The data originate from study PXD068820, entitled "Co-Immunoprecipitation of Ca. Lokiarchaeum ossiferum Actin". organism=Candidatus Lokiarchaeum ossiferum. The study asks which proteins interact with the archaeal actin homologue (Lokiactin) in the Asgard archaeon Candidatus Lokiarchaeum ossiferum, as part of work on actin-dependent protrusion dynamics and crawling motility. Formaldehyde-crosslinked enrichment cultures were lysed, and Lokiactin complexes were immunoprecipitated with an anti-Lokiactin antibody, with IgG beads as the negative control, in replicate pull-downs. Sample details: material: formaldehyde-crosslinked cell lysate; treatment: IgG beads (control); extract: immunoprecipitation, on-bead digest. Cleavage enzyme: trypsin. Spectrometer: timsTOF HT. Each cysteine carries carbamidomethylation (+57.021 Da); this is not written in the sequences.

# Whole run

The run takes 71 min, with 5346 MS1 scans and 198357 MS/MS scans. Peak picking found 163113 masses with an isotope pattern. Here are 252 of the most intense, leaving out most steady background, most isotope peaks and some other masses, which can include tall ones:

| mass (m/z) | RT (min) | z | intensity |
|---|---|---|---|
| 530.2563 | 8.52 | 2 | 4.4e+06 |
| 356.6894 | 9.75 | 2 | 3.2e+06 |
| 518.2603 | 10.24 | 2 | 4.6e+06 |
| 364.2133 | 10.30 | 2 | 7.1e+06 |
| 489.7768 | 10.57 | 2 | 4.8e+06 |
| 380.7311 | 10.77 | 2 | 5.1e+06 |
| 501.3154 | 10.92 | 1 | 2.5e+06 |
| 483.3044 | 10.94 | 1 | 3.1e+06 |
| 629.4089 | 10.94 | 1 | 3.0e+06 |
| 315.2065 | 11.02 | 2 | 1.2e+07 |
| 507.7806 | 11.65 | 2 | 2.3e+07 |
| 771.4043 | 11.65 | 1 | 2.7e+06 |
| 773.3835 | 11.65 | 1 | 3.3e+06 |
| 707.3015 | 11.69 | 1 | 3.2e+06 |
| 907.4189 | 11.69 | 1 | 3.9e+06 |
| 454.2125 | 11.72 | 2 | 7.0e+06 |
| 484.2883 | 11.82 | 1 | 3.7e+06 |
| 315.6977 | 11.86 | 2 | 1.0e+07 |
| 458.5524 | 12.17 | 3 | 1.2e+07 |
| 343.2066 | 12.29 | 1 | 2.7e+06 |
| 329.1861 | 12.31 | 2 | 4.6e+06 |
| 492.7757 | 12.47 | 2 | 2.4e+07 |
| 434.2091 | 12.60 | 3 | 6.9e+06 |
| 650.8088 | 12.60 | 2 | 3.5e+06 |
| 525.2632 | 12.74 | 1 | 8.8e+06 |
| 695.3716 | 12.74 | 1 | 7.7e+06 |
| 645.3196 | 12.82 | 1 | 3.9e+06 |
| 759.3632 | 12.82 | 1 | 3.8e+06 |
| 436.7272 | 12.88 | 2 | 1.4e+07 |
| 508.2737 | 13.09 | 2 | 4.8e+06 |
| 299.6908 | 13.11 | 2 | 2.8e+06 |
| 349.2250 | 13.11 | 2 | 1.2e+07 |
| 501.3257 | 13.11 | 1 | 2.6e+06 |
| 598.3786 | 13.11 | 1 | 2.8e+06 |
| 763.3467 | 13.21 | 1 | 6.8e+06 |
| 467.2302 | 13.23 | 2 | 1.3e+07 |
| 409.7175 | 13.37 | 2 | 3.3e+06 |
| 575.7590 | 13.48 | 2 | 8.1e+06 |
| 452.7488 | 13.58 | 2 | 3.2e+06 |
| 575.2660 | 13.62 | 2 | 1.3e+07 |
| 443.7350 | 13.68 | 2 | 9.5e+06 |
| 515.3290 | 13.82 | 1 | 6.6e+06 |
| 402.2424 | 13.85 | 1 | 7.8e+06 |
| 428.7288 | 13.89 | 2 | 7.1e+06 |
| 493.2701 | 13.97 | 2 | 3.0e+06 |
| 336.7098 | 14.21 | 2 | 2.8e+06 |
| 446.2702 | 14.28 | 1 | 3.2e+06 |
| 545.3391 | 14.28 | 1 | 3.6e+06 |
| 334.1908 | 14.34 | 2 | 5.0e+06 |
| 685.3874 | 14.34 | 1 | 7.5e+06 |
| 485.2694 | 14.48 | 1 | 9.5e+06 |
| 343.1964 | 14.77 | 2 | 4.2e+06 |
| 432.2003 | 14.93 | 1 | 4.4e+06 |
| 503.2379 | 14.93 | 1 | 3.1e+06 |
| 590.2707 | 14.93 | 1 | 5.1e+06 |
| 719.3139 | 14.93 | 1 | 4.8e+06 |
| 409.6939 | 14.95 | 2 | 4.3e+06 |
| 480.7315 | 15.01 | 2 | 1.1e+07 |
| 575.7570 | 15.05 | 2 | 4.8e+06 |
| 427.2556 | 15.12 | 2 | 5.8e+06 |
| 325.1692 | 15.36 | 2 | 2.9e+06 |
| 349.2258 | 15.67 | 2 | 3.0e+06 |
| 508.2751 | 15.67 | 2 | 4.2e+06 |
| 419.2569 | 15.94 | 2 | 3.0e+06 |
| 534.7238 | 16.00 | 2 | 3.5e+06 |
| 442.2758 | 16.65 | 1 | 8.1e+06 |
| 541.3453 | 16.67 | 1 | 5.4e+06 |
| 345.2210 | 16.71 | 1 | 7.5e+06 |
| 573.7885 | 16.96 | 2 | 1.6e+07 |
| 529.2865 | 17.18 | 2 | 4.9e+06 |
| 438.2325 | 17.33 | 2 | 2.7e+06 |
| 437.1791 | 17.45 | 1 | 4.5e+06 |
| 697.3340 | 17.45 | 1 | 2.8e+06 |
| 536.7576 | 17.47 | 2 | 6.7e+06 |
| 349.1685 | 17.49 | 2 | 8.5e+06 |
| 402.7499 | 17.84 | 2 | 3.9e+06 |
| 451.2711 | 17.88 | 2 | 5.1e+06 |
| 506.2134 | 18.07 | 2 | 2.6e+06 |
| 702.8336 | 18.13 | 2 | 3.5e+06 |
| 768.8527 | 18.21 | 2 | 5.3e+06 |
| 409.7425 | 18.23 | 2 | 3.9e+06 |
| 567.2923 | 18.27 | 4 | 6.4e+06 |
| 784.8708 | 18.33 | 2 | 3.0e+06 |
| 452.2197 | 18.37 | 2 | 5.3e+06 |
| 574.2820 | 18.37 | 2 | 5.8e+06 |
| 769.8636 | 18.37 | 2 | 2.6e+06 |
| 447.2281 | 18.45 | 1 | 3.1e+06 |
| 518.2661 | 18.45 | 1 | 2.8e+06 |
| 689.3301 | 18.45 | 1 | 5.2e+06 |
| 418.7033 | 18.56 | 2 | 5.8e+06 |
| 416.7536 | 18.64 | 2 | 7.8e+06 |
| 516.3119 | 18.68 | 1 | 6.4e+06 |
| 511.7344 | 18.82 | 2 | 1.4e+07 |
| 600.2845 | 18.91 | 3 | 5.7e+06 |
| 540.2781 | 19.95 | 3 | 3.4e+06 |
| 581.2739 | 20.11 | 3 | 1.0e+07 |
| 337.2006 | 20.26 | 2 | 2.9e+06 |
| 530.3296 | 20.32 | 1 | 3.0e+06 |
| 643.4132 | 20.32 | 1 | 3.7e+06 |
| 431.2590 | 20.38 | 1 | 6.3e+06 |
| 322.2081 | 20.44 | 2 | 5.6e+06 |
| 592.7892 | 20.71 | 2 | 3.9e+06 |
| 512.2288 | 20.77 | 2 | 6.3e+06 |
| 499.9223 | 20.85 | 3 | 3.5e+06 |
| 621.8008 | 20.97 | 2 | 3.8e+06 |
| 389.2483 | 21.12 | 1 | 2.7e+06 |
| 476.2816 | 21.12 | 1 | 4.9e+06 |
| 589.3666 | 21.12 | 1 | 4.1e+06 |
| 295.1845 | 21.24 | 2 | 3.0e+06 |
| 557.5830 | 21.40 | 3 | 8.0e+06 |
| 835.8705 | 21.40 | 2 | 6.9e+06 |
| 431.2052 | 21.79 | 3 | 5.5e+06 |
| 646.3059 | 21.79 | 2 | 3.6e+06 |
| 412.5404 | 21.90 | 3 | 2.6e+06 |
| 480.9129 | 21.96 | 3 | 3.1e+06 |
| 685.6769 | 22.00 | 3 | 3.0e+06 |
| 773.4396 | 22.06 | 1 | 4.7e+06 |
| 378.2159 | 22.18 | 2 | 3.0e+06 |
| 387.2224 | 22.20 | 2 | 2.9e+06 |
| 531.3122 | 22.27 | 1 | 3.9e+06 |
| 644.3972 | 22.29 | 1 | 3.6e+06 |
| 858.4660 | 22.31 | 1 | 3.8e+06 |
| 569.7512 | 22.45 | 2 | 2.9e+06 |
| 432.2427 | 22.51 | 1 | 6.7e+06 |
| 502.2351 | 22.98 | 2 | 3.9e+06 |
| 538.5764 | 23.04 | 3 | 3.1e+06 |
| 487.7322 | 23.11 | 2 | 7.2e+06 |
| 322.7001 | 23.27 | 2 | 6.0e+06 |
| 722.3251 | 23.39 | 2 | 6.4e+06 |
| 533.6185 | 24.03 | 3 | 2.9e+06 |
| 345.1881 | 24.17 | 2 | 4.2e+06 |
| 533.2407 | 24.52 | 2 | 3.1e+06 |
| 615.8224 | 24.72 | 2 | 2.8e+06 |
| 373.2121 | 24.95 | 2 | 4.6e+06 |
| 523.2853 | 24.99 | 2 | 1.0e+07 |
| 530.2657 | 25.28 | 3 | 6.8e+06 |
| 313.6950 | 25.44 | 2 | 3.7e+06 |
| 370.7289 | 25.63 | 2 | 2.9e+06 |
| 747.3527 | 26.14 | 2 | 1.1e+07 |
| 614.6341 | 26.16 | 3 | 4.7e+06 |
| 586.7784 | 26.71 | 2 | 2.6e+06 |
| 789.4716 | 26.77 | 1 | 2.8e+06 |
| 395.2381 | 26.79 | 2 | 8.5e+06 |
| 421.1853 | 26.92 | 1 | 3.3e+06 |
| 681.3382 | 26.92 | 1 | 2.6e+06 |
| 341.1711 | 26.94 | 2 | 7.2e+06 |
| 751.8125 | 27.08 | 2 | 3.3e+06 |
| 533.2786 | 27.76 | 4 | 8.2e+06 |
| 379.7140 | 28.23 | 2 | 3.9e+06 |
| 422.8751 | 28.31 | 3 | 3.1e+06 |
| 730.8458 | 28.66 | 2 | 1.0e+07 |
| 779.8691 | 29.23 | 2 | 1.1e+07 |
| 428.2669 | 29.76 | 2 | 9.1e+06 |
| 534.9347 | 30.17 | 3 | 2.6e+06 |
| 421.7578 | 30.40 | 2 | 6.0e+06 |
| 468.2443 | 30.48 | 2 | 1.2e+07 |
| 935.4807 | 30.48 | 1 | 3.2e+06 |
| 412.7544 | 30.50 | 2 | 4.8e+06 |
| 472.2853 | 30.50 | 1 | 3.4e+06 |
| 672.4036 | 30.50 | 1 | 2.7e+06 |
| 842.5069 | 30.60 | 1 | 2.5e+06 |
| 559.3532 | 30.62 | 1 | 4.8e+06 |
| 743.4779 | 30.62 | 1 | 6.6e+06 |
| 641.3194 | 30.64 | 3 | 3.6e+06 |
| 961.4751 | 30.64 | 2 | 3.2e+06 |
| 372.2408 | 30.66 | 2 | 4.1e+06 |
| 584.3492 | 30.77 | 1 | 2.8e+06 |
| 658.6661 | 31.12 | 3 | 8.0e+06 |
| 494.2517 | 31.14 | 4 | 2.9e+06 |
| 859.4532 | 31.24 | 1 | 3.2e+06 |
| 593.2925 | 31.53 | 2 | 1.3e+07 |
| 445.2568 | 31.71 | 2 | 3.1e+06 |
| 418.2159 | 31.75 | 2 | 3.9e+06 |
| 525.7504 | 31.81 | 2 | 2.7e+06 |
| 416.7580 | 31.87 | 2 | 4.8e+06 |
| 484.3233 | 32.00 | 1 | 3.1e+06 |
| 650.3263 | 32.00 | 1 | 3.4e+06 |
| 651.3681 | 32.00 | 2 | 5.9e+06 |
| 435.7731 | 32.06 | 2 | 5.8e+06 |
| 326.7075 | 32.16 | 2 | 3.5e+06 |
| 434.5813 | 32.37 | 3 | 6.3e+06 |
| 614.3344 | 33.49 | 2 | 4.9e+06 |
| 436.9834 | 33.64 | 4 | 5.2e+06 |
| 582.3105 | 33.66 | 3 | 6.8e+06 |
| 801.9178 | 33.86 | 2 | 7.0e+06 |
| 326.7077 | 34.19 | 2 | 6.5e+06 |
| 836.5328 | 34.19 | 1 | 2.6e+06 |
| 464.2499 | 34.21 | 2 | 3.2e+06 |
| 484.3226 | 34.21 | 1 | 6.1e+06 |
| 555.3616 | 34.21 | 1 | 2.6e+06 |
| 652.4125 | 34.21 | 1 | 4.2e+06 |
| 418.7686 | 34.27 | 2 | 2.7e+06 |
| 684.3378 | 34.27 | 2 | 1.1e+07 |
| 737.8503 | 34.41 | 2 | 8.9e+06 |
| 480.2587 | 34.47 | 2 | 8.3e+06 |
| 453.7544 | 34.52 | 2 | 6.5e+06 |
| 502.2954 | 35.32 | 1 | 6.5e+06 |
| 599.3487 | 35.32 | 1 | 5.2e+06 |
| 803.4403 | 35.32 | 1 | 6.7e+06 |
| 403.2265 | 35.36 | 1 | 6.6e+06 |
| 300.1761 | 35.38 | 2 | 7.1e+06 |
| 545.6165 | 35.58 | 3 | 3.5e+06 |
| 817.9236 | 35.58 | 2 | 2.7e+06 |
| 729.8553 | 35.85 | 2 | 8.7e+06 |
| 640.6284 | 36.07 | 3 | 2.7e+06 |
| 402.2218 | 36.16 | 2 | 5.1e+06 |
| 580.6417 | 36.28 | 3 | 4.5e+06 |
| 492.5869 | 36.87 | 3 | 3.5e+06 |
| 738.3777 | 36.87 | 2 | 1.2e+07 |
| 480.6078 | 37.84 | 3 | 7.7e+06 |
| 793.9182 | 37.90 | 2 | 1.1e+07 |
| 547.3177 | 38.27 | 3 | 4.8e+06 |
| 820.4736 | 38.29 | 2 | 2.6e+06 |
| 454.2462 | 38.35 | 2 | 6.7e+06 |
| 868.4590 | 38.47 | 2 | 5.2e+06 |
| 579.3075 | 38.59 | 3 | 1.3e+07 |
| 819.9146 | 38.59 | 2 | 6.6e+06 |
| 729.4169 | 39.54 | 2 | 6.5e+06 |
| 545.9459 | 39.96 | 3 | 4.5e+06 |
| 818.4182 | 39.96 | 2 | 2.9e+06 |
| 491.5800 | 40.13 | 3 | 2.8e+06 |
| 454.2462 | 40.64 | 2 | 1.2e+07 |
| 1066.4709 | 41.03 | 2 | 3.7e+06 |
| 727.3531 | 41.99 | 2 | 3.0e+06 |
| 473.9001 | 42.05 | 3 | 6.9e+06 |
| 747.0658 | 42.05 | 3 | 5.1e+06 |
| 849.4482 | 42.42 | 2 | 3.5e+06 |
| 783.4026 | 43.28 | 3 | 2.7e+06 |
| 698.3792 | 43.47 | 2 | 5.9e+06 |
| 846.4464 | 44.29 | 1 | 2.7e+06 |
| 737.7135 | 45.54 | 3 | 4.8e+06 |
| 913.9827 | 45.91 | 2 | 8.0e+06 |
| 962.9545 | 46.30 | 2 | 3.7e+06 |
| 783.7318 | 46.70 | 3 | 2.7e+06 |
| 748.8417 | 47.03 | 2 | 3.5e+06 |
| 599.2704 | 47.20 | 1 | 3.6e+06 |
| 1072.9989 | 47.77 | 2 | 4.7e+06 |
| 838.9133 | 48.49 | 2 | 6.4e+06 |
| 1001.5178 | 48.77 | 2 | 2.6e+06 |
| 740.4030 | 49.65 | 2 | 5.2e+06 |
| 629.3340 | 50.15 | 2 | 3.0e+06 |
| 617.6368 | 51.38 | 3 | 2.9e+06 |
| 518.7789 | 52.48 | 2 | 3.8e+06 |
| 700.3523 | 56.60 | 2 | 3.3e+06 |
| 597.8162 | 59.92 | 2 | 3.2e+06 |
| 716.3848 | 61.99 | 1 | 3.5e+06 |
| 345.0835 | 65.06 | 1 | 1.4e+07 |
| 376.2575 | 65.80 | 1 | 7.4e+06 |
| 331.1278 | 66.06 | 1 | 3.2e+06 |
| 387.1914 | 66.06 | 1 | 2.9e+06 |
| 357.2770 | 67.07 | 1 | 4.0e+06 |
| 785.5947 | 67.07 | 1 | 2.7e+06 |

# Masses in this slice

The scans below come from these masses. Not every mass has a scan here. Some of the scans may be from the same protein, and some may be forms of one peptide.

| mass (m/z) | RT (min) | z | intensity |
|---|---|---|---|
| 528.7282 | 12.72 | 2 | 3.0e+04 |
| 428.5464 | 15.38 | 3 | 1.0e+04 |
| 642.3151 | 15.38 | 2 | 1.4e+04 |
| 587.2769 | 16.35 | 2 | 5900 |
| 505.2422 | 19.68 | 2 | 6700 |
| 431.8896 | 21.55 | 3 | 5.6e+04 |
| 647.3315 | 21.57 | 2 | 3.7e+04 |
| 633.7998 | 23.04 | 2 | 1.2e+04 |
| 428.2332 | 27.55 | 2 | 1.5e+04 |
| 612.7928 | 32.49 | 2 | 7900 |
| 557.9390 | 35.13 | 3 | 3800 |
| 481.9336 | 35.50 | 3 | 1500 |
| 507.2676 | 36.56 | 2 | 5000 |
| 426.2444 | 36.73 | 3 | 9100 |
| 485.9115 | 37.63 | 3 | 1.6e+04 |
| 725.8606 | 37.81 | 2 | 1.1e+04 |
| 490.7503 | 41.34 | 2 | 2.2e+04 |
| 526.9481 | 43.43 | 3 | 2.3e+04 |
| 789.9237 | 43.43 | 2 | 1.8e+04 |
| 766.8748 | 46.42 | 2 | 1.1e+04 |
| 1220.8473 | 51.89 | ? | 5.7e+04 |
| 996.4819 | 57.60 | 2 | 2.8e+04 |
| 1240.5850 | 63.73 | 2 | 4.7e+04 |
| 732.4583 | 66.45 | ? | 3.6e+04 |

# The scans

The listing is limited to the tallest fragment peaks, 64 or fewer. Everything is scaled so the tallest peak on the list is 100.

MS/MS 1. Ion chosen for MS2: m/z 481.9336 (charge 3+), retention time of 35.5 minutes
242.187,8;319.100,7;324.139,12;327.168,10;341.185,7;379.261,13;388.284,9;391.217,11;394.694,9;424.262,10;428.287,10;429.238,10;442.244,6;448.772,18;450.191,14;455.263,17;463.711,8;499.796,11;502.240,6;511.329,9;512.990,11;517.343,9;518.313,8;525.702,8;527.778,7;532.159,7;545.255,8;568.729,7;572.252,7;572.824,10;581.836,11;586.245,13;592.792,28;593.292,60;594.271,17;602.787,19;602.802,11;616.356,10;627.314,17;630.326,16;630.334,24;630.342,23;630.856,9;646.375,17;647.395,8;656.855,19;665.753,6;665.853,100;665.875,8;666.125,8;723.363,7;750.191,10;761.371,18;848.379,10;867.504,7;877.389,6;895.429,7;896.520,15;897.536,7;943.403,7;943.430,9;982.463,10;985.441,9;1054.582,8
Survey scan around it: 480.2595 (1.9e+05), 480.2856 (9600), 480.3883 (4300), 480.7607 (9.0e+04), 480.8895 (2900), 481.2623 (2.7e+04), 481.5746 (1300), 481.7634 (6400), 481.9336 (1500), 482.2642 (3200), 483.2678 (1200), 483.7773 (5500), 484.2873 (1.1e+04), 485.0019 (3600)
Candidates:
1. IADFTHLEEIKK: 0.99
Marked peaks:
- 517.343: y4
- 646.375: y5
- 896.520: y7
- 448.772: y7++
- 572.824: y9++
- 630.334: y10++
- 665.853: y11++
- 656.855: y11-H2O++

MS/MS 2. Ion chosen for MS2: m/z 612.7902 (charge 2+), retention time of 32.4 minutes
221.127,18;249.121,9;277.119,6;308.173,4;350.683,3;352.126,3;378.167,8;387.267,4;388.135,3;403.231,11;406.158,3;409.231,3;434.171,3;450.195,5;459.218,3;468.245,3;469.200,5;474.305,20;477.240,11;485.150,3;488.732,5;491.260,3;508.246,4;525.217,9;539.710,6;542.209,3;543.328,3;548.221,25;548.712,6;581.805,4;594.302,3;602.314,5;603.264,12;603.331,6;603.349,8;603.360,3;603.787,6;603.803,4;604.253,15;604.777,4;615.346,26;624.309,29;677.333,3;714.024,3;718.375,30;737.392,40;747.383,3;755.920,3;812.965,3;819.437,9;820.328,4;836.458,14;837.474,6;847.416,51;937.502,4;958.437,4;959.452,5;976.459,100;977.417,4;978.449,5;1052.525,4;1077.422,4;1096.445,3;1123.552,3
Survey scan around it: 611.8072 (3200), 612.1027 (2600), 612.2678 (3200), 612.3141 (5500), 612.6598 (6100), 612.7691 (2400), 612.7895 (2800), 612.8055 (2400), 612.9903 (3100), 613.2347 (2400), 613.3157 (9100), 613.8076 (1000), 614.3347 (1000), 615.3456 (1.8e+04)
Candidates:
1. TFEEDESVIR: 0.99
Marked peaks:
- 387.267: y3
- 474.305: y4
- 603.349: y5
- 718.375: y6
- 847.416: y7
- 976.459: y8
- 488.732: y8++
- 249.121: b2
- 378.167: b3
- 350.683: y6-H2O++
- 958.437: y8-H2O
- 221.127: a2
- 603.787: precursor-H2O++
- 277.119: FE internal
- 406.158: FEE internal

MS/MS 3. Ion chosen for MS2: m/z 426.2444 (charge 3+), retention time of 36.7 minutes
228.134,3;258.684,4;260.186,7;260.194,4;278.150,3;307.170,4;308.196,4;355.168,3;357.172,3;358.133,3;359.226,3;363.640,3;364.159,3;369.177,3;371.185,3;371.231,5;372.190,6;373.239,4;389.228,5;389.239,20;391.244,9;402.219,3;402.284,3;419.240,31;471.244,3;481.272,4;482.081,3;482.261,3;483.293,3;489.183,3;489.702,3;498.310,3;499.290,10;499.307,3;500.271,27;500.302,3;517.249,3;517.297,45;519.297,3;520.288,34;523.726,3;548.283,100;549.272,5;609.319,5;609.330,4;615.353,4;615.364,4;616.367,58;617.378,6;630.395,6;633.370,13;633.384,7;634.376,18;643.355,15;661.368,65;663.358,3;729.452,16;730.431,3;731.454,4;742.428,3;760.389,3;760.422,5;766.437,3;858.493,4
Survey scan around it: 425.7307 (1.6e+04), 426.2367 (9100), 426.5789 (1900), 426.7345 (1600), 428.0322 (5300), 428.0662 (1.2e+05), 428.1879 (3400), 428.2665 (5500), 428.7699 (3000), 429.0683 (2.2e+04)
Candidates:
1. RVYEIVQELK: 0.99
Marked peaks:
- 260.194: y2
- 389.239: y3
- 517.297: y4
- 616.367: y5
- 729.452: y6
- 858.493: y7
- 419.240: b3
- 548.283: b4
- 661.368: b5
- 371.231: y3-H2O
- 499.290: y4-H2O
- 500.271: y4-NH3
- 643.355: b5-H2O
- 742.428: b6-H2O
- 391.244: a3
- 520.288: a4
- 633.370: a5
- 228.134: VQ internal

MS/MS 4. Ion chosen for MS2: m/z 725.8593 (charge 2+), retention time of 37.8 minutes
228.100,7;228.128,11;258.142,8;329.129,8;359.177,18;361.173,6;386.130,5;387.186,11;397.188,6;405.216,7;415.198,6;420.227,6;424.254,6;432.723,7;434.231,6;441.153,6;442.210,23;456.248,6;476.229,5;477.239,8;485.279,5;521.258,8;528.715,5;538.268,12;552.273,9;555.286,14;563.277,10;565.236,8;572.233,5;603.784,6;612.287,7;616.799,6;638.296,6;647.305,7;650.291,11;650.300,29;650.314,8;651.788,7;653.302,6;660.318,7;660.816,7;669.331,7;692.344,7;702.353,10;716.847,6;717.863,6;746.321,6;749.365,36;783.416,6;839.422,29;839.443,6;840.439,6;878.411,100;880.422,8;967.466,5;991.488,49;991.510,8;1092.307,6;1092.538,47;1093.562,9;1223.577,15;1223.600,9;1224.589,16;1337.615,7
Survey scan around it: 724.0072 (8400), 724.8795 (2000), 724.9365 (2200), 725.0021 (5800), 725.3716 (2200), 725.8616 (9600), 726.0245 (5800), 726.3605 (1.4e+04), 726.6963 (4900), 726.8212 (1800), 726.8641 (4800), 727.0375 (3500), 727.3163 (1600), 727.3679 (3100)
Candidates:
1. INMTIEVSSAEEK: 0.99
Marked peaks:
- 476.229: y4
- 563.277: y5
- 650.300: y6
- 749.365: y7
- 878.411: y8
- 991.488: y9
- 1092.538: y10
- 1223.577: y11
- 612.287: y11++
- 1337.615: y12
- 359.177: b3
- 702.353: b6
- 258.142: y2-H2O
- 387.186: y3-H2O
- 538.268: y10-NH3++
- 603.784: y11-NH3++
- 660.318: y12-H2O++
- 442.210: b4-H2O
- 555.286: b5-H2O
- 783.416: b7-H2O
- 716.847: precursor-H2O++
- 660.816: y12-H2O++ isotope
- 1224.589: y11 isotope

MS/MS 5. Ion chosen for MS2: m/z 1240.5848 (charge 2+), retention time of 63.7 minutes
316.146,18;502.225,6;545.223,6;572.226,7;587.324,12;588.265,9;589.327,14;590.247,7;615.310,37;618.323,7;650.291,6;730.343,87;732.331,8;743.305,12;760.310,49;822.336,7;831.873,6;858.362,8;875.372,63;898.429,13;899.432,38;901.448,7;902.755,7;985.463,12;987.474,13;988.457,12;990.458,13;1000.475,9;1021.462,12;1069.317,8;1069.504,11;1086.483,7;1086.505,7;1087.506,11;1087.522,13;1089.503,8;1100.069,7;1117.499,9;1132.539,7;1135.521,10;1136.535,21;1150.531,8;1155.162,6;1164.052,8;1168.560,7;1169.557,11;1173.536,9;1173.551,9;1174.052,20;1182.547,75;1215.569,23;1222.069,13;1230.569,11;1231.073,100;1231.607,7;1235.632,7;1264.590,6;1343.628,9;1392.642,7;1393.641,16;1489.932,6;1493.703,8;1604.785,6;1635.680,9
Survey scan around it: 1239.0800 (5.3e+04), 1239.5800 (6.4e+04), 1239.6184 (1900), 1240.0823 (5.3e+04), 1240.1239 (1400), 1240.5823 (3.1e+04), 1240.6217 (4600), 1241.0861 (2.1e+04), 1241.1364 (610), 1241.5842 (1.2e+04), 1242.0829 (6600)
Candidates:
1. ADLLNSDEEKEVAMDTMIDIAR as its M+1 isotope: 0.40
Marked peaks:
- 1136.535: y10
- 1235.632: y11
- 1343.628: b12
- 1117.499: b20++
- 1604.785: y14-NH3
- 1231.073: precursor-H2O++

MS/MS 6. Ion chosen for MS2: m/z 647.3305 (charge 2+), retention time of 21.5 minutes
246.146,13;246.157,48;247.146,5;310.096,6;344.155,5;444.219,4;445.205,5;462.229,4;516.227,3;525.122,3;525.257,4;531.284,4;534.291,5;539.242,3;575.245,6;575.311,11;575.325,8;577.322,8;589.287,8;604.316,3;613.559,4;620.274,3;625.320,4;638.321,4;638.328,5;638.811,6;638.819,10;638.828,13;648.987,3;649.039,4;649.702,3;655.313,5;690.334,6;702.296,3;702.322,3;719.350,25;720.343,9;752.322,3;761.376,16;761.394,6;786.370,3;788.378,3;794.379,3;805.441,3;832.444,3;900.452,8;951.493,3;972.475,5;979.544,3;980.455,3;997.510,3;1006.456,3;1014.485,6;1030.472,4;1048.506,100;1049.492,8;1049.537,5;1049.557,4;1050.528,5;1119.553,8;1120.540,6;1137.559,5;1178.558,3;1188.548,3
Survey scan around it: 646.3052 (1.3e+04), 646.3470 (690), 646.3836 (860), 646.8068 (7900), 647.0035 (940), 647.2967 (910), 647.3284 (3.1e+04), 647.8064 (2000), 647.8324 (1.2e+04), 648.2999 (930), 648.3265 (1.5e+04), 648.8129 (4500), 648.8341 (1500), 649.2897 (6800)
Candidates:
1. VYNRADITDAR: 0.99
Marked peaks:
- 246.157: y2
- 462.229: y4
- 575.311: y5
- 690.334: y6
- 761.376: y7
- 604.316: b5
- 719.350: b6
- 832.444: b7
- 1048.506: b9
- 1119.553: b10
- 344.155: y3-NH3
- 444.219: y4-H2O
- 445.205: y4-NH3
- 900.452: y8-NH3
- 1014.485: y9-NH3
- 589.287: y10-NH3++
- 702.322: b6-NH3
- 638.328: precursor-H2O++
- 638.819: precursor-NH3++

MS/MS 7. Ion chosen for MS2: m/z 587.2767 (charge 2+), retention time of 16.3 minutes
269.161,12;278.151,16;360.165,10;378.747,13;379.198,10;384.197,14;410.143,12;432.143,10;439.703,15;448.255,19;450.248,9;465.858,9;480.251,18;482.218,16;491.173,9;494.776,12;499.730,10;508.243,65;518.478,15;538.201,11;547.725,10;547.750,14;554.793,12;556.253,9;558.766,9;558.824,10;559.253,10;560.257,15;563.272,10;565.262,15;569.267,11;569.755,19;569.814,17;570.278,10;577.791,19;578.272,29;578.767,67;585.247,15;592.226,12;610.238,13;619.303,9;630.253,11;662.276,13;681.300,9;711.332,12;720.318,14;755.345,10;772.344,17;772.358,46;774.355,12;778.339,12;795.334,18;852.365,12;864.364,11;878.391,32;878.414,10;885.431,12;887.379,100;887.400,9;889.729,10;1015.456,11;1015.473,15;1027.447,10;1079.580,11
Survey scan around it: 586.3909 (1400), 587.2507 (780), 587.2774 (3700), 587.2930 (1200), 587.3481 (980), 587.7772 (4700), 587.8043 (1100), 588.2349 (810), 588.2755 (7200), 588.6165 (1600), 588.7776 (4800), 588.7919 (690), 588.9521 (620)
Candidates:
1. GTKDEYTTMK: 0.99
Marked peaks:
- 278.151: y2
- 379.198: y3
- 480.251: y4
- 772.358: y6
- 887.379: y7
- 1015.473: y8
- 508.243: y8++
- 558.766: y9++
- 1027.447: b9
- 499.730: y8-NH3++
- 269.161: b3-H2O
- 778.339: b7-NH3
- 878.391: b8-H2O
- 439.703: b8-H2O++
- 578.272: precursor-H2O++
- 578.767: precursor-NH3++

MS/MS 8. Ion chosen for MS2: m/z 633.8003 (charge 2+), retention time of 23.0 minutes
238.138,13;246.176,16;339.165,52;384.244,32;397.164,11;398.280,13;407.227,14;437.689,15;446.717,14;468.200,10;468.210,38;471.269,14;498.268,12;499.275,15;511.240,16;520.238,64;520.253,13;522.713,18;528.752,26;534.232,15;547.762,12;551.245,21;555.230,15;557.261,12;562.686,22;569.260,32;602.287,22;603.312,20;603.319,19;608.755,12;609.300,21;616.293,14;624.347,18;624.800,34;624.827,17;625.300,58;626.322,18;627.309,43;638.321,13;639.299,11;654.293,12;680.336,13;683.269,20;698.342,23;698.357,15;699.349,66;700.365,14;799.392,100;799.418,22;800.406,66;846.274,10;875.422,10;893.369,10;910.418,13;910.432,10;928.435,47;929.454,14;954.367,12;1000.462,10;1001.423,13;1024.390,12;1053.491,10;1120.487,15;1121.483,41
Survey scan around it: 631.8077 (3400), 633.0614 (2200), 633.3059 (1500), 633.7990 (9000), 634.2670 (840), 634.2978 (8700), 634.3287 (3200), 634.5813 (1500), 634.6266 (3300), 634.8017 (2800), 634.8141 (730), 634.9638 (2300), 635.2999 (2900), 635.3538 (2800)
Candidates:
1. (pyro)-QVQETAEDHVK: 0.99
Marked peaks:
- 498.268: y4
- 627.309: y5
- 698.342: y6
- 799.392: y7
- 928.435: y8
- 528.752: y9++
- 339.165: b3
- 468.210: b4
- 569.260: b5
- 1120.487: b10
- 609.300: y5-H2O
- 680.336: y6-H2O
- 910.432: y8-H2O
- 520.238: y9-NH3++
- 551.245: b5-H2O
- 624.800: precursor-H2O++

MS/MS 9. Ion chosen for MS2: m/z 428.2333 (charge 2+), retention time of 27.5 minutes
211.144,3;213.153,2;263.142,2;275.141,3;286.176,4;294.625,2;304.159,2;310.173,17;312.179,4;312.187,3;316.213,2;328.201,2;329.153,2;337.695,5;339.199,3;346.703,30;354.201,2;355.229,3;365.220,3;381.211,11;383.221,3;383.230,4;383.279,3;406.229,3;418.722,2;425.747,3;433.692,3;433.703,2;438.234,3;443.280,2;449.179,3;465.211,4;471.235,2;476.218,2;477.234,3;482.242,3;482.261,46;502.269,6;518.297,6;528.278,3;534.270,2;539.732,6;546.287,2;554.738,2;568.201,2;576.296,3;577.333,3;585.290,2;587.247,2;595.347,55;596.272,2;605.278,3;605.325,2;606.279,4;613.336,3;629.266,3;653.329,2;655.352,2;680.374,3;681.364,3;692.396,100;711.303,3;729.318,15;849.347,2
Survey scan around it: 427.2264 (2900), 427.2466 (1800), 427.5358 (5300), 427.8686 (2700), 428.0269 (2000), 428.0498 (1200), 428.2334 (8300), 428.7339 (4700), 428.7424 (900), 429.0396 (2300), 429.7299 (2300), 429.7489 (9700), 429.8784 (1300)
Candidates:
1. YPITAYK: 0.98
Marked peaks:
- 310.173: y2
- 381.211: y3
- 482.261: y4
- 595.347: y5
- 692.396: y6
- 346.703: y6++
- 546.287: b5
- 577.333: y5-H2O
- 337.695: y6-H2O++
- 528.278: b5-H2O
- 518.297: a5
- 211.144: PI internal
- 286.176: ITA internal
- 383.230: PITA internal

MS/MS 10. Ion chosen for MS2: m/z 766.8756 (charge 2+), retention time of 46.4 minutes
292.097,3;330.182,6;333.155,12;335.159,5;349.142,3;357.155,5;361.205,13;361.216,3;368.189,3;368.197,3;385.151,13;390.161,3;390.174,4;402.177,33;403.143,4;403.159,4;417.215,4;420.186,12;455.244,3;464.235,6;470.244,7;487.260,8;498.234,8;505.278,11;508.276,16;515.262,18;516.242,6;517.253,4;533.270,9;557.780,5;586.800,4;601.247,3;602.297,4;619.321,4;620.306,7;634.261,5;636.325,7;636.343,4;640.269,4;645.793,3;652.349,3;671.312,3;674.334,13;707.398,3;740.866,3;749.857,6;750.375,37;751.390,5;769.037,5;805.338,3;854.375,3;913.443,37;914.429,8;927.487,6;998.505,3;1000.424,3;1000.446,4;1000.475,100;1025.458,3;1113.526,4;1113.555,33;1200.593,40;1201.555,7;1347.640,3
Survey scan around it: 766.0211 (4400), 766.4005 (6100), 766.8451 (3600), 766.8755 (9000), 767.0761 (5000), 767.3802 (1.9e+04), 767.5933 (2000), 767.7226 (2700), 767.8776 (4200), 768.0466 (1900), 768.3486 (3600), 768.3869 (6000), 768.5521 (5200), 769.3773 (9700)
Candidates:
1. ANFSISYNQFVDK: 0.99
Marked peaks:
- 361.205: y3
- 508.276: y4
- 636.343: y5
- 750.375: y6
- 913.443: y7
- 1000.475: y8
- 1113.555: y9
- 1200.593: y10
- 1347.640: y11
- 674.334: y11++
- 333.155: b3
- 420.186: b4
- 533.270: b5
- 620.306: b6
- 1025.458: b9
- 402.177: b4-H2O
- 403.159: b4-NH3
- 515.262: b5-H2O
- 516.242: b5-NH3
- 602.297: b6-H2O
- 505.278: a5
- 390.174: NQF internal

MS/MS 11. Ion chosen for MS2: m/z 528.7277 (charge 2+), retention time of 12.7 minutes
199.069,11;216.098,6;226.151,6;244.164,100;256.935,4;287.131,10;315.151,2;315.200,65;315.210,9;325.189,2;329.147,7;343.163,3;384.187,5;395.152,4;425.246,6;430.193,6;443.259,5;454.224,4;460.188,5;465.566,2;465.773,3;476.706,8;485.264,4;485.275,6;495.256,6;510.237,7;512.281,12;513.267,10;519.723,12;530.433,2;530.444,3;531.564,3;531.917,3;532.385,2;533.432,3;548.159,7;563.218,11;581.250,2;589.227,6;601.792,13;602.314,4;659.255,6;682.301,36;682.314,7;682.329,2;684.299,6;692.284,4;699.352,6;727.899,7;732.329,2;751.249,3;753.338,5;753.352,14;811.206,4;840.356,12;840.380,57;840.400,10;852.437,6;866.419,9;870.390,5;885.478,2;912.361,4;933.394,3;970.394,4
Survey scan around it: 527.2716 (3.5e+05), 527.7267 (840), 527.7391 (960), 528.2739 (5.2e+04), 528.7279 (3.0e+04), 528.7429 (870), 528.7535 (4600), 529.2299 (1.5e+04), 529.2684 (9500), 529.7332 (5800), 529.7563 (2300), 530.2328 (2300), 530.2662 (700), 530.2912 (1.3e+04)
Candidates:
1. SESATSESMK: 0.95
Marked peaks:
- 581.250: y5
- 682.314: y6
- 753.338: y7
- 840.380: y8
- 692.284: b7
- 476.706: y9-NH3++
- 199.069: b2-H2O
- 519.723: precursor-H2O++

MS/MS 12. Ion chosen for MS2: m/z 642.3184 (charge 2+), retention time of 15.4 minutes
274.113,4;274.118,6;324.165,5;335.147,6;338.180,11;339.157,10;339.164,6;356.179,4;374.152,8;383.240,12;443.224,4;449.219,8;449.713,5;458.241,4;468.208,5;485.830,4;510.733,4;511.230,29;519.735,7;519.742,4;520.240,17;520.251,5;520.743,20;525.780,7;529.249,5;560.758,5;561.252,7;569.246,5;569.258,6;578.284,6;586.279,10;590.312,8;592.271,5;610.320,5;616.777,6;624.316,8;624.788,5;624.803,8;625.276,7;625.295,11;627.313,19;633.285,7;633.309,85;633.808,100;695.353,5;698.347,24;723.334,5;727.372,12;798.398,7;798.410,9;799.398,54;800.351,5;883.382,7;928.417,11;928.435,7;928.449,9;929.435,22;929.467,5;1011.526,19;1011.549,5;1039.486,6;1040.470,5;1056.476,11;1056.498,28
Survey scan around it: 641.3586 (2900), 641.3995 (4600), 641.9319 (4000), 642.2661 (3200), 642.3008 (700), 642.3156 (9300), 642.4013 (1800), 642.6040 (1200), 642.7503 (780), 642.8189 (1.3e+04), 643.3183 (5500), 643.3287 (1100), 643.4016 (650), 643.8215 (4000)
Compared with scan 8, this peptide measures about 17.04 Da heavier. Recurring here: scan 8's y5, y6, y7 and y8.
Candidates:
1. QVQETAEDHVK: 0.99
Marked peaks:
- 383.240: y3
- 627.313: y5
- 698.347: y6
- 799.398: y7
- 928.435: y8
- 1056.498: y9
- 578.284: y10++
- 586.279: b5
- 519.735: b9++
- 569.258: b10++
- 1039.486: y9-NH3
- 519.742: y9-H2O++
- 520.240: y9-NH3++
- 338.180: b3-H2O
- 339.164: b3-NH3
- 468.208: b4-NH3
- 883.382: b8-H2O
- 510.733: b9-H2O++
- 560.758: b10-NH3++
- 633.309: precursor-H2O++
- 633.808: precursor-NH3++
- 520.743: y9-NH3++ isotope

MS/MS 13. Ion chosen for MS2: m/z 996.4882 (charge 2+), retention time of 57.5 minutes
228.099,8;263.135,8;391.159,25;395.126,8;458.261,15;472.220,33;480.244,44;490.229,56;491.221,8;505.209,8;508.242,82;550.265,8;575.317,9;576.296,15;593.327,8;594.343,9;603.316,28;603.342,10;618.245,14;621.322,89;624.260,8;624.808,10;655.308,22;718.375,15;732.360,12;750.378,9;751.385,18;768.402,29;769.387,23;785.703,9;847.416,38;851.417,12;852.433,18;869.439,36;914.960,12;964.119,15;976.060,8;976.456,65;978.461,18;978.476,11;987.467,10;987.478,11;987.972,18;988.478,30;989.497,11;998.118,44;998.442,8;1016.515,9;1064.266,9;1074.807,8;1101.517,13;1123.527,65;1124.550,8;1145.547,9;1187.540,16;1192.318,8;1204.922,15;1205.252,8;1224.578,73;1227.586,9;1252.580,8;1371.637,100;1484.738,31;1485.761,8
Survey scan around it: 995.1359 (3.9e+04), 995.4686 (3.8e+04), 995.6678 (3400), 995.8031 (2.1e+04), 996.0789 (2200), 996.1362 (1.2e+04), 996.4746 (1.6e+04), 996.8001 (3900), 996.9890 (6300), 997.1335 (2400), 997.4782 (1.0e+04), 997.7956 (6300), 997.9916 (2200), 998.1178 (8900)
Relative to scan 2, this peptide measures about 767.40 Da heavier. The peaks in common include that scan's y5, y6, y7 and y8. Moved by the same mass: that scan's b2 to 1016.515 (b9 here), b3 to 1145.547 (b10 here).
Candidates:
1. YGSTVIFTFEEDESVIR: 0.99
Marked peaks:
- 603.342: y5
- 718.375: y6
- 847.416: y7
- 976.456: y8
- 1123.527: y9
- 1224.578: y10
- 1371.637: y11
- 1484.738: y12
- 914.960: y16++
- 508.242: b5
- 621.322: b6
- 768.402: b7
- 869.439: b8
- 1016.515: b9
- 1145.547: b10
- 391.159: b4-H2O
- 490.229: b5-H2O
- 603.316: b6-H2O
- 750.378: b7-H2O
- 851.417: b8-H2O
- 480.244: a5
- 593.327: a6
- 987.478: precursor-H2O++
- 987.972: precursor-NH3++
- 988.478: precursor-NH3++ isotope

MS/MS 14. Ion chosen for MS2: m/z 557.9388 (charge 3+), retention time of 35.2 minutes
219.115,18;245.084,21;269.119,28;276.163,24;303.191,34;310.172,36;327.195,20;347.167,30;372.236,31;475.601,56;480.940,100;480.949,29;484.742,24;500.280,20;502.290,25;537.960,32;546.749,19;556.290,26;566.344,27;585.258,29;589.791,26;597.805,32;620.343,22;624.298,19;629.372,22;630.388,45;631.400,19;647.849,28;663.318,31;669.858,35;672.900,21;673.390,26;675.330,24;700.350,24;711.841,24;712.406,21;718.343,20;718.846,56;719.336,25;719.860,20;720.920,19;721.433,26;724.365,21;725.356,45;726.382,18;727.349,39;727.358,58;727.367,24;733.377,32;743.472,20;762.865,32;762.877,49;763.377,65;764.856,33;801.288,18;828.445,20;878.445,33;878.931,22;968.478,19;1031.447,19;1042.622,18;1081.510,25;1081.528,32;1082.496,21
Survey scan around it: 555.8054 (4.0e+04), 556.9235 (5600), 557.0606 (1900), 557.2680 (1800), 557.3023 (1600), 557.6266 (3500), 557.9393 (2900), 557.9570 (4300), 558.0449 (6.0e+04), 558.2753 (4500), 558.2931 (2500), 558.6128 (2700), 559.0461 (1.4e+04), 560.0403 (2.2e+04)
Candidates:
1. FAQMINDKGDELYK: 0.99
Marked peaks:
- 310.172: y2
- 724.365: y6
- 1081.510: y9
- 597.805: y10++
- 663.318: y11++
- 727.349: y12++
- 762.877: y13++
- 219.115: b2
- 347.167: b3
- 718.343: y12-H2O++
- 718.846: y12-NH3++
- 763.377: y13++ isotope

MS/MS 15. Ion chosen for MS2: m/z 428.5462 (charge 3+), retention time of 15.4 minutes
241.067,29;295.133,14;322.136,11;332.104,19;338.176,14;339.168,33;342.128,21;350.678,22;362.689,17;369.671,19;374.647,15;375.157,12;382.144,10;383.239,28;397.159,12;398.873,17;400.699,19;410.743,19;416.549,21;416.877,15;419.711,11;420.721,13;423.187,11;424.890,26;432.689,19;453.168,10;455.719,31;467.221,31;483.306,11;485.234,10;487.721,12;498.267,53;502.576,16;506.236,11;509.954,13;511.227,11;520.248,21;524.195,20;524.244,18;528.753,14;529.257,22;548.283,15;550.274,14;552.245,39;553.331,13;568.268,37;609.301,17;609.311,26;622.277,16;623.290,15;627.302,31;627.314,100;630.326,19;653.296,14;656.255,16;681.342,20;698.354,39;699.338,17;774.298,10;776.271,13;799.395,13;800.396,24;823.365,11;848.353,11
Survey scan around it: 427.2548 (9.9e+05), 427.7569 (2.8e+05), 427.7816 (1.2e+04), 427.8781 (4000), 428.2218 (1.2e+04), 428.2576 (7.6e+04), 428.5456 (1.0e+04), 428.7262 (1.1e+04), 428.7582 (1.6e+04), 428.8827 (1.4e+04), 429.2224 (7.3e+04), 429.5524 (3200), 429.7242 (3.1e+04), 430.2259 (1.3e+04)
Same neutral mass as scan 12, in a different charge state and at about the same time. Recurring here: that scan's y3, y5, y6 and y7.
Candidates:
1. QVQETAEDHVK: 0.99
Marked peaks:
- 383.239: y3
- 498.267: y4
- 627.314: y5
- 698.354: y6
- 799.395: y7
- 528.753: y9++
- 485.234: b4
- 609.301: y5-H2O
- 455.719: y8-H2O++
- 520.248: y9-NH3++
- 338.176: b3-H2O
- 339.168: b3-NH3
- 467.221: b4-H2O
- 568.268: b5-H2O

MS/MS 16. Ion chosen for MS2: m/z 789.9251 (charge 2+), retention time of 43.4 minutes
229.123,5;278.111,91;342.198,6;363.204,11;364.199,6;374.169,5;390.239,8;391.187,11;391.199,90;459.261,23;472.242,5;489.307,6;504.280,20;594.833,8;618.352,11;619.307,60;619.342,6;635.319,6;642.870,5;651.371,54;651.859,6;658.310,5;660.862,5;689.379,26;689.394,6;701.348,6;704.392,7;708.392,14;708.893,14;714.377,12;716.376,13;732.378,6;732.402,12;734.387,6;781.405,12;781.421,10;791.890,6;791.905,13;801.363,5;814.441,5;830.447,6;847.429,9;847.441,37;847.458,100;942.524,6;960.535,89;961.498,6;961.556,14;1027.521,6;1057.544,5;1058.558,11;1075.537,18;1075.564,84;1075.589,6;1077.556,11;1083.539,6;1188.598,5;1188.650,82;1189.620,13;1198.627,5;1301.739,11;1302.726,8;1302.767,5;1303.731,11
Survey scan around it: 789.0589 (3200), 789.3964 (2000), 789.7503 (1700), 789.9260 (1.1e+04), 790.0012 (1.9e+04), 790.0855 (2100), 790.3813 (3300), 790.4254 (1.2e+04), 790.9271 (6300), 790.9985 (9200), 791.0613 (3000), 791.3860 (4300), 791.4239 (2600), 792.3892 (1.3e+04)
Candidates:
1. YNIIDIGTAEVDKK: 0.99
Marked peaks:
- 390.239: y3
- 489.307: y4
- 618.352: y5
- 689.379: y6
- 847.458: y8
- 960.535: y9
- 1075.564: y10
- 1188.650: y11
- 594.833: y11++
- 1301.739: y12
- 651.371: y12++
- 708.392: y13++
- 278.111: b2
- 391.199: b3
- 504.280: b4
- 619.307: b5
- 732.402: b6
- 961.498: b9
- 1189.620: b11
- 942.524: y9-H2O
- 1057.544: y10-H2O
- 374.169: b3-NH3
- 714.377: b6-H2O
- 363.204: a3
- 781.405: precursor-NH3++
- 472.242: EVDK internal
- 708.893: y13++ isotope

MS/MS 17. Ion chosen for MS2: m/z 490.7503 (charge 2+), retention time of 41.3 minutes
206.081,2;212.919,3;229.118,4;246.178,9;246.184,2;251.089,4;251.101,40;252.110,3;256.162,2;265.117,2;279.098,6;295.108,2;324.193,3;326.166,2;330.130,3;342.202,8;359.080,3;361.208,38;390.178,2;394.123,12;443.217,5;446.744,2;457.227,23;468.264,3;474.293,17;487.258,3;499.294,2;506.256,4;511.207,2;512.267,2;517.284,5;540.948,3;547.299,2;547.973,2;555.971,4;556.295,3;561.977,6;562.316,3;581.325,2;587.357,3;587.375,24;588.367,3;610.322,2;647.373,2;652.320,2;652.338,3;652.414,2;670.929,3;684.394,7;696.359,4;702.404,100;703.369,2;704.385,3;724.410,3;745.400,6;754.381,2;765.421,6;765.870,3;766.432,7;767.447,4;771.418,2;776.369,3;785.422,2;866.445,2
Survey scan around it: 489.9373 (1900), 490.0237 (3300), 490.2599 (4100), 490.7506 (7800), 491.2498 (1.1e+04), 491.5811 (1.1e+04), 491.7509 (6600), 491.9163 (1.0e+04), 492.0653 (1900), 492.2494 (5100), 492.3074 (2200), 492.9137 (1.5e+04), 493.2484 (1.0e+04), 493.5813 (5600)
Candidates:
1. DYDLIDVK: 0.99
Marked peaks:
- 246.184: y2
- 361.208: y3
- 474.293: y4
- 587.375: y5
- 702.404: y6
- 279.098: b2
- 394.123: b3
- 684.394: y6-H2O
- 251.101: a2
- 229.118: DL internal
- 342.202: DLI internal
- 457.227: DLID internal

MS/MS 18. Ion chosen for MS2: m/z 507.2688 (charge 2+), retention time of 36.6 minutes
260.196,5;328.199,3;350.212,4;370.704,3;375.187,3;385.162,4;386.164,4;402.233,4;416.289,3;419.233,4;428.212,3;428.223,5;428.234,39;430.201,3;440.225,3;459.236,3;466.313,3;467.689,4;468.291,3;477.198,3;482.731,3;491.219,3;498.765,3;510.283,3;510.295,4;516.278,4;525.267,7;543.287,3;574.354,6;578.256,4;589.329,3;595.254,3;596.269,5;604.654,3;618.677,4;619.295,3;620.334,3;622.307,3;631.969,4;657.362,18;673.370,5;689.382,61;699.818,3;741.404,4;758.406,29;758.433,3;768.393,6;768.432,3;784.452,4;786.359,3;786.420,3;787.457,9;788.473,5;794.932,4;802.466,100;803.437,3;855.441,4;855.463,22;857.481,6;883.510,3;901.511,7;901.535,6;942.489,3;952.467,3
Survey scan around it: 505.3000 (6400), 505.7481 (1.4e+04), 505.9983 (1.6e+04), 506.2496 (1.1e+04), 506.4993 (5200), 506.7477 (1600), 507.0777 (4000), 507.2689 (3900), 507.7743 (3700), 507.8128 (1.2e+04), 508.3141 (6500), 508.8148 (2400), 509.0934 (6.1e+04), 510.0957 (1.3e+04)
Candidates:
1. ASPTFSYLK: 0.99
Marked peaks:
- 260.196: y2
- 510.295: y4
- 657.362: y5
- 758.406: y6
- 855.463: y7
- 428.234: y7++
- 942.489: y8
- 370.704: y6-H2O++
- 419.233: y7-H2O++
- 596.269: PTFSY internal

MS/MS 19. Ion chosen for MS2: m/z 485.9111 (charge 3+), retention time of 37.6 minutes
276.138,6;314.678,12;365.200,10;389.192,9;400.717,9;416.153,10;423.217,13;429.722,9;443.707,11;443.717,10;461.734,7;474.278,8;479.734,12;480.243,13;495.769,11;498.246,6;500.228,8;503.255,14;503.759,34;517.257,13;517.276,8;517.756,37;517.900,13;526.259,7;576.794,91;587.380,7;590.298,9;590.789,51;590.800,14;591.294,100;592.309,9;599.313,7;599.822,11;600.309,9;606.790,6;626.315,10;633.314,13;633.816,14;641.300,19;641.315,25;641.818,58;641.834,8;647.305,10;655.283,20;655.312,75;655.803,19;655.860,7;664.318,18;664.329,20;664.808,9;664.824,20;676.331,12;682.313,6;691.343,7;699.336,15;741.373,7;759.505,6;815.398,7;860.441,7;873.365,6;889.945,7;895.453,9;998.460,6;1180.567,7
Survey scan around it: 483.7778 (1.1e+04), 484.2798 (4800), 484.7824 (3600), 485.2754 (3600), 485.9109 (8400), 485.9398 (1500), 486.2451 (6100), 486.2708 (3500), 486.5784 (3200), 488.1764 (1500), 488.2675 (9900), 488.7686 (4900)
Candidates:
1. SRDRLEEFFEK: 0.99
Marked peaks:
- 423.217: y3
- 699.336: y5
- 606.790: y9++
- 314.678: b5++
- 443.717: b7++
- 517.257: b8++
- 1180.567: b9
- 590.789: b9++
- 655.312: b10++
- 682.313: y5-NH3
- 676.331: y10-NH3++
- 498.246: b4-NH3
- 480.243: precursor-NH3+++

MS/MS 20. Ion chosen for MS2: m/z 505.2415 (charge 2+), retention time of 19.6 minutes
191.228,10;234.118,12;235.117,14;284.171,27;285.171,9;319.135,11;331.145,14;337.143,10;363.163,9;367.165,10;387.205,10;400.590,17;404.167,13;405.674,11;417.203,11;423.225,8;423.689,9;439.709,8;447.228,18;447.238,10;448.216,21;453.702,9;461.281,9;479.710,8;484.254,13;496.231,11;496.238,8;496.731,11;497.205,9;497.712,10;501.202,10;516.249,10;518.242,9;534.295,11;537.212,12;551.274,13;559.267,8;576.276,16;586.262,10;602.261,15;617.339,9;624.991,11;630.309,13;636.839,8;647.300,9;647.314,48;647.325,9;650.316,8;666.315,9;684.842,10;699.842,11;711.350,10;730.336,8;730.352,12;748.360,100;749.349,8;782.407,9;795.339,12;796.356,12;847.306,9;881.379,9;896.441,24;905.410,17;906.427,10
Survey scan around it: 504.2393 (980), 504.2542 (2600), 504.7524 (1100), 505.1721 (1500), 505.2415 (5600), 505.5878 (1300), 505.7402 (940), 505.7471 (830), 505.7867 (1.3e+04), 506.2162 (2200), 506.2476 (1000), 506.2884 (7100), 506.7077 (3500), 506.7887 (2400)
Candidates:
1. NFTAEYHK: 0.99
Marked peaks:
- 284.171: y2
- 447.238: y3
- 576.276: y4
- 647.314: y5
- 748.360: y6
- 448.216: y7++
- 363.163: b3
- 730.352: y6-H2O
- 439.709: y7-NH3++
- 496.238: precursor-H2O++
- 496.731: precursor-NH3++

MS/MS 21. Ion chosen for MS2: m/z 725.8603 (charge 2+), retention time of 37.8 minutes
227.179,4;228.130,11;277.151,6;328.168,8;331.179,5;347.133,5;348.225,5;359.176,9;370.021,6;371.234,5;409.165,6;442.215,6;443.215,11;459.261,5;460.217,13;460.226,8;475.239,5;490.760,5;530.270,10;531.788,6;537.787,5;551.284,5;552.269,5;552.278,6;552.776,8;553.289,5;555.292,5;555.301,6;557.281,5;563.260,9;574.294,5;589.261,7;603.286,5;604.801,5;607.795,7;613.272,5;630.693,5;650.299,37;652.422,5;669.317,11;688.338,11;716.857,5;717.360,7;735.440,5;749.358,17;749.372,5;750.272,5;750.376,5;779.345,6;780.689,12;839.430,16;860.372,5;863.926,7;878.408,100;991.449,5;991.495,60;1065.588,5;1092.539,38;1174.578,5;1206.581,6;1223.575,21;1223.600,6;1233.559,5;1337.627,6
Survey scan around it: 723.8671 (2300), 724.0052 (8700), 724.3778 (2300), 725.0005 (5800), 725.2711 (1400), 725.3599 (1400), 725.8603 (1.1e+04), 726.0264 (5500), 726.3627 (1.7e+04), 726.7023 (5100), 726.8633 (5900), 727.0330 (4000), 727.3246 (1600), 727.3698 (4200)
Same precursor as scan 4 and at about the same time. The peaks in common include scan 4's b3, y6, y7, y8, y9, y10, y11 and y12.
Candidates:
1. INMTIEVSSAEEK: 0.99
Marked peaks:
- 563.260: y5
- 650.299: y6
- 749.372: y7
- 878.408: y8
- 991.495: y9
- 1092.539: y10
- 1223.575: y11
- 1337.627: y12
- 669.317: y12++
- 228.130: b2
- 359.176: b3
- 460.226: b4
- 603.286: y11-H2O++
- 442.215: b4-H2O
- 555.292: b5-H2O
- 331.179: a3
- 716.857: precursor-H2O++
- 717.360: precursor-H2O++ isotope

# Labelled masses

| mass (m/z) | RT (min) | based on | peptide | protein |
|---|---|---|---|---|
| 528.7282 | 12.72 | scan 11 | SESATSESMK | DUF11 domain-containing protein (A0ABY6HWE5) |
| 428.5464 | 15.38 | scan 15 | QVQETAEDHVK | Tetratricopeptide repeat protein (A0ABY6HSM3) |
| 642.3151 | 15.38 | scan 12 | QVQETAEDHVK | Tetratricopeptide repeat protein (A0ABY6HSM3) |
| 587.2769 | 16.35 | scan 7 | GTKDEYTTMK | Uncharacterized protein (A0ABY6HQ04) |
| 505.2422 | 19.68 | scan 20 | NFTAEYHK | Tetratricopeptide repeat protein (A0ABY6HSM3) |
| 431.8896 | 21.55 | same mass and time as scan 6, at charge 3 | VYNRADITDAR | Uncharacterized protein (A0ABY6HL61) |
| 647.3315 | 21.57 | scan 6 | VYNRADITDAR | Uncharacterized protein (A0ABY6HL61) |
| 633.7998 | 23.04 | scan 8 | (pyro)-QVQETAEDHVK | Tetratricopeptide repeat protein (A0ABY6HSM3) |
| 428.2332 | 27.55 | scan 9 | YPITAYK | DUF11 domain-containing protein (A0ABY6HWE5) |
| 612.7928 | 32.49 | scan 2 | TFEEDESVIR | Uncharacterized protein (A0ABY6HL61) |
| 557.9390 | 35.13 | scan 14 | FAQMINDKGDELYK | Tetratricopeptide repeat protein (A0ABY6HSM3) |
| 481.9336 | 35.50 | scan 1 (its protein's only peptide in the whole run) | IADFTHLEEIKK | Short-chain dehydrogenase (A0ABY6HKP1) (rests on one peptide) |
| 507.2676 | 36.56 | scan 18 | ASPTFSYLK | TIGR00266 family protein (A0ABY6HQK7) |
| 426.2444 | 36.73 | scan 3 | RVYEIVQELK | Uncharacterized protein (A0ABY6HL61) |
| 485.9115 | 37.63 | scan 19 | SRDRLEEFFEK | DUF11 domain-containing protein (A0ABY6HWE5) |
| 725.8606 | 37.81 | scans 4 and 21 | INMTIEVSSAEEK | DUF11 domain-containing protein (A0ABY6HWE5) |
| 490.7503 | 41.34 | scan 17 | DYDLIDVK | DUF11 domain-containing protein (A0ABY6HWE5) |
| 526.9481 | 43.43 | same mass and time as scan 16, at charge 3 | YNIIDIGTAEVDKK | DUF11 domain-containing protein (A0ABY6HWE5) |
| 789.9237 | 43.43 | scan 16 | YNIIDIGTAEVDKK | DUF11 domain-containing protein (A0ABY6HWE5) |
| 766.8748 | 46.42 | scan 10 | ANFSISYNQFVDK | DUF11 domain-containing protein (A0ABY6HWE5) |
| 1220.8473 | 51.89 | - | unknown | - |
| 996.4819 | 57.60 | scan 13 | YGSTVIFTFEEDESVIR | Uncharacterized protein (A0ABY6HL61) |
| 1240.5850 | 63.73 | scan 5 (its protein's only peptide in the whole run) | ADLLNSDEEKEVAMDTMIDIAR as its M+1 isotope (only a guess) | GTP-binding protein (A0ABY6I008), if the peptide is right (rests on one peptide) |
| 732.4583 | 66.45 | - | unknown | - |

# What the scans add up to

- Scans 2, 3, 6 and 13: 4 peptides of Uncharacterized protein (NEF87_000420, A0ABY6HL61). These scans cover residues 10-19 and 27-54 of its 88 residues.
- Scans 4, 9, 10, 11, 16, 17, 19 and 21: 7 peptides of DUF11 domain-containing protein (NEF87_004105, A0ABY6HWE5). These scans cover residues 5-18, 22-34, 65-75, 97-106, 276-283, 330-342 and 617-623 of its 764 residues.
- Scans 8, 12, 14, 15 and 20: 3 peptides of Tetratricopeptide repeat protein (NEF87_002794, A0ABY6HSM3). These scans cover residues 122-132, 281-294 and 377-384 of its 445 residues.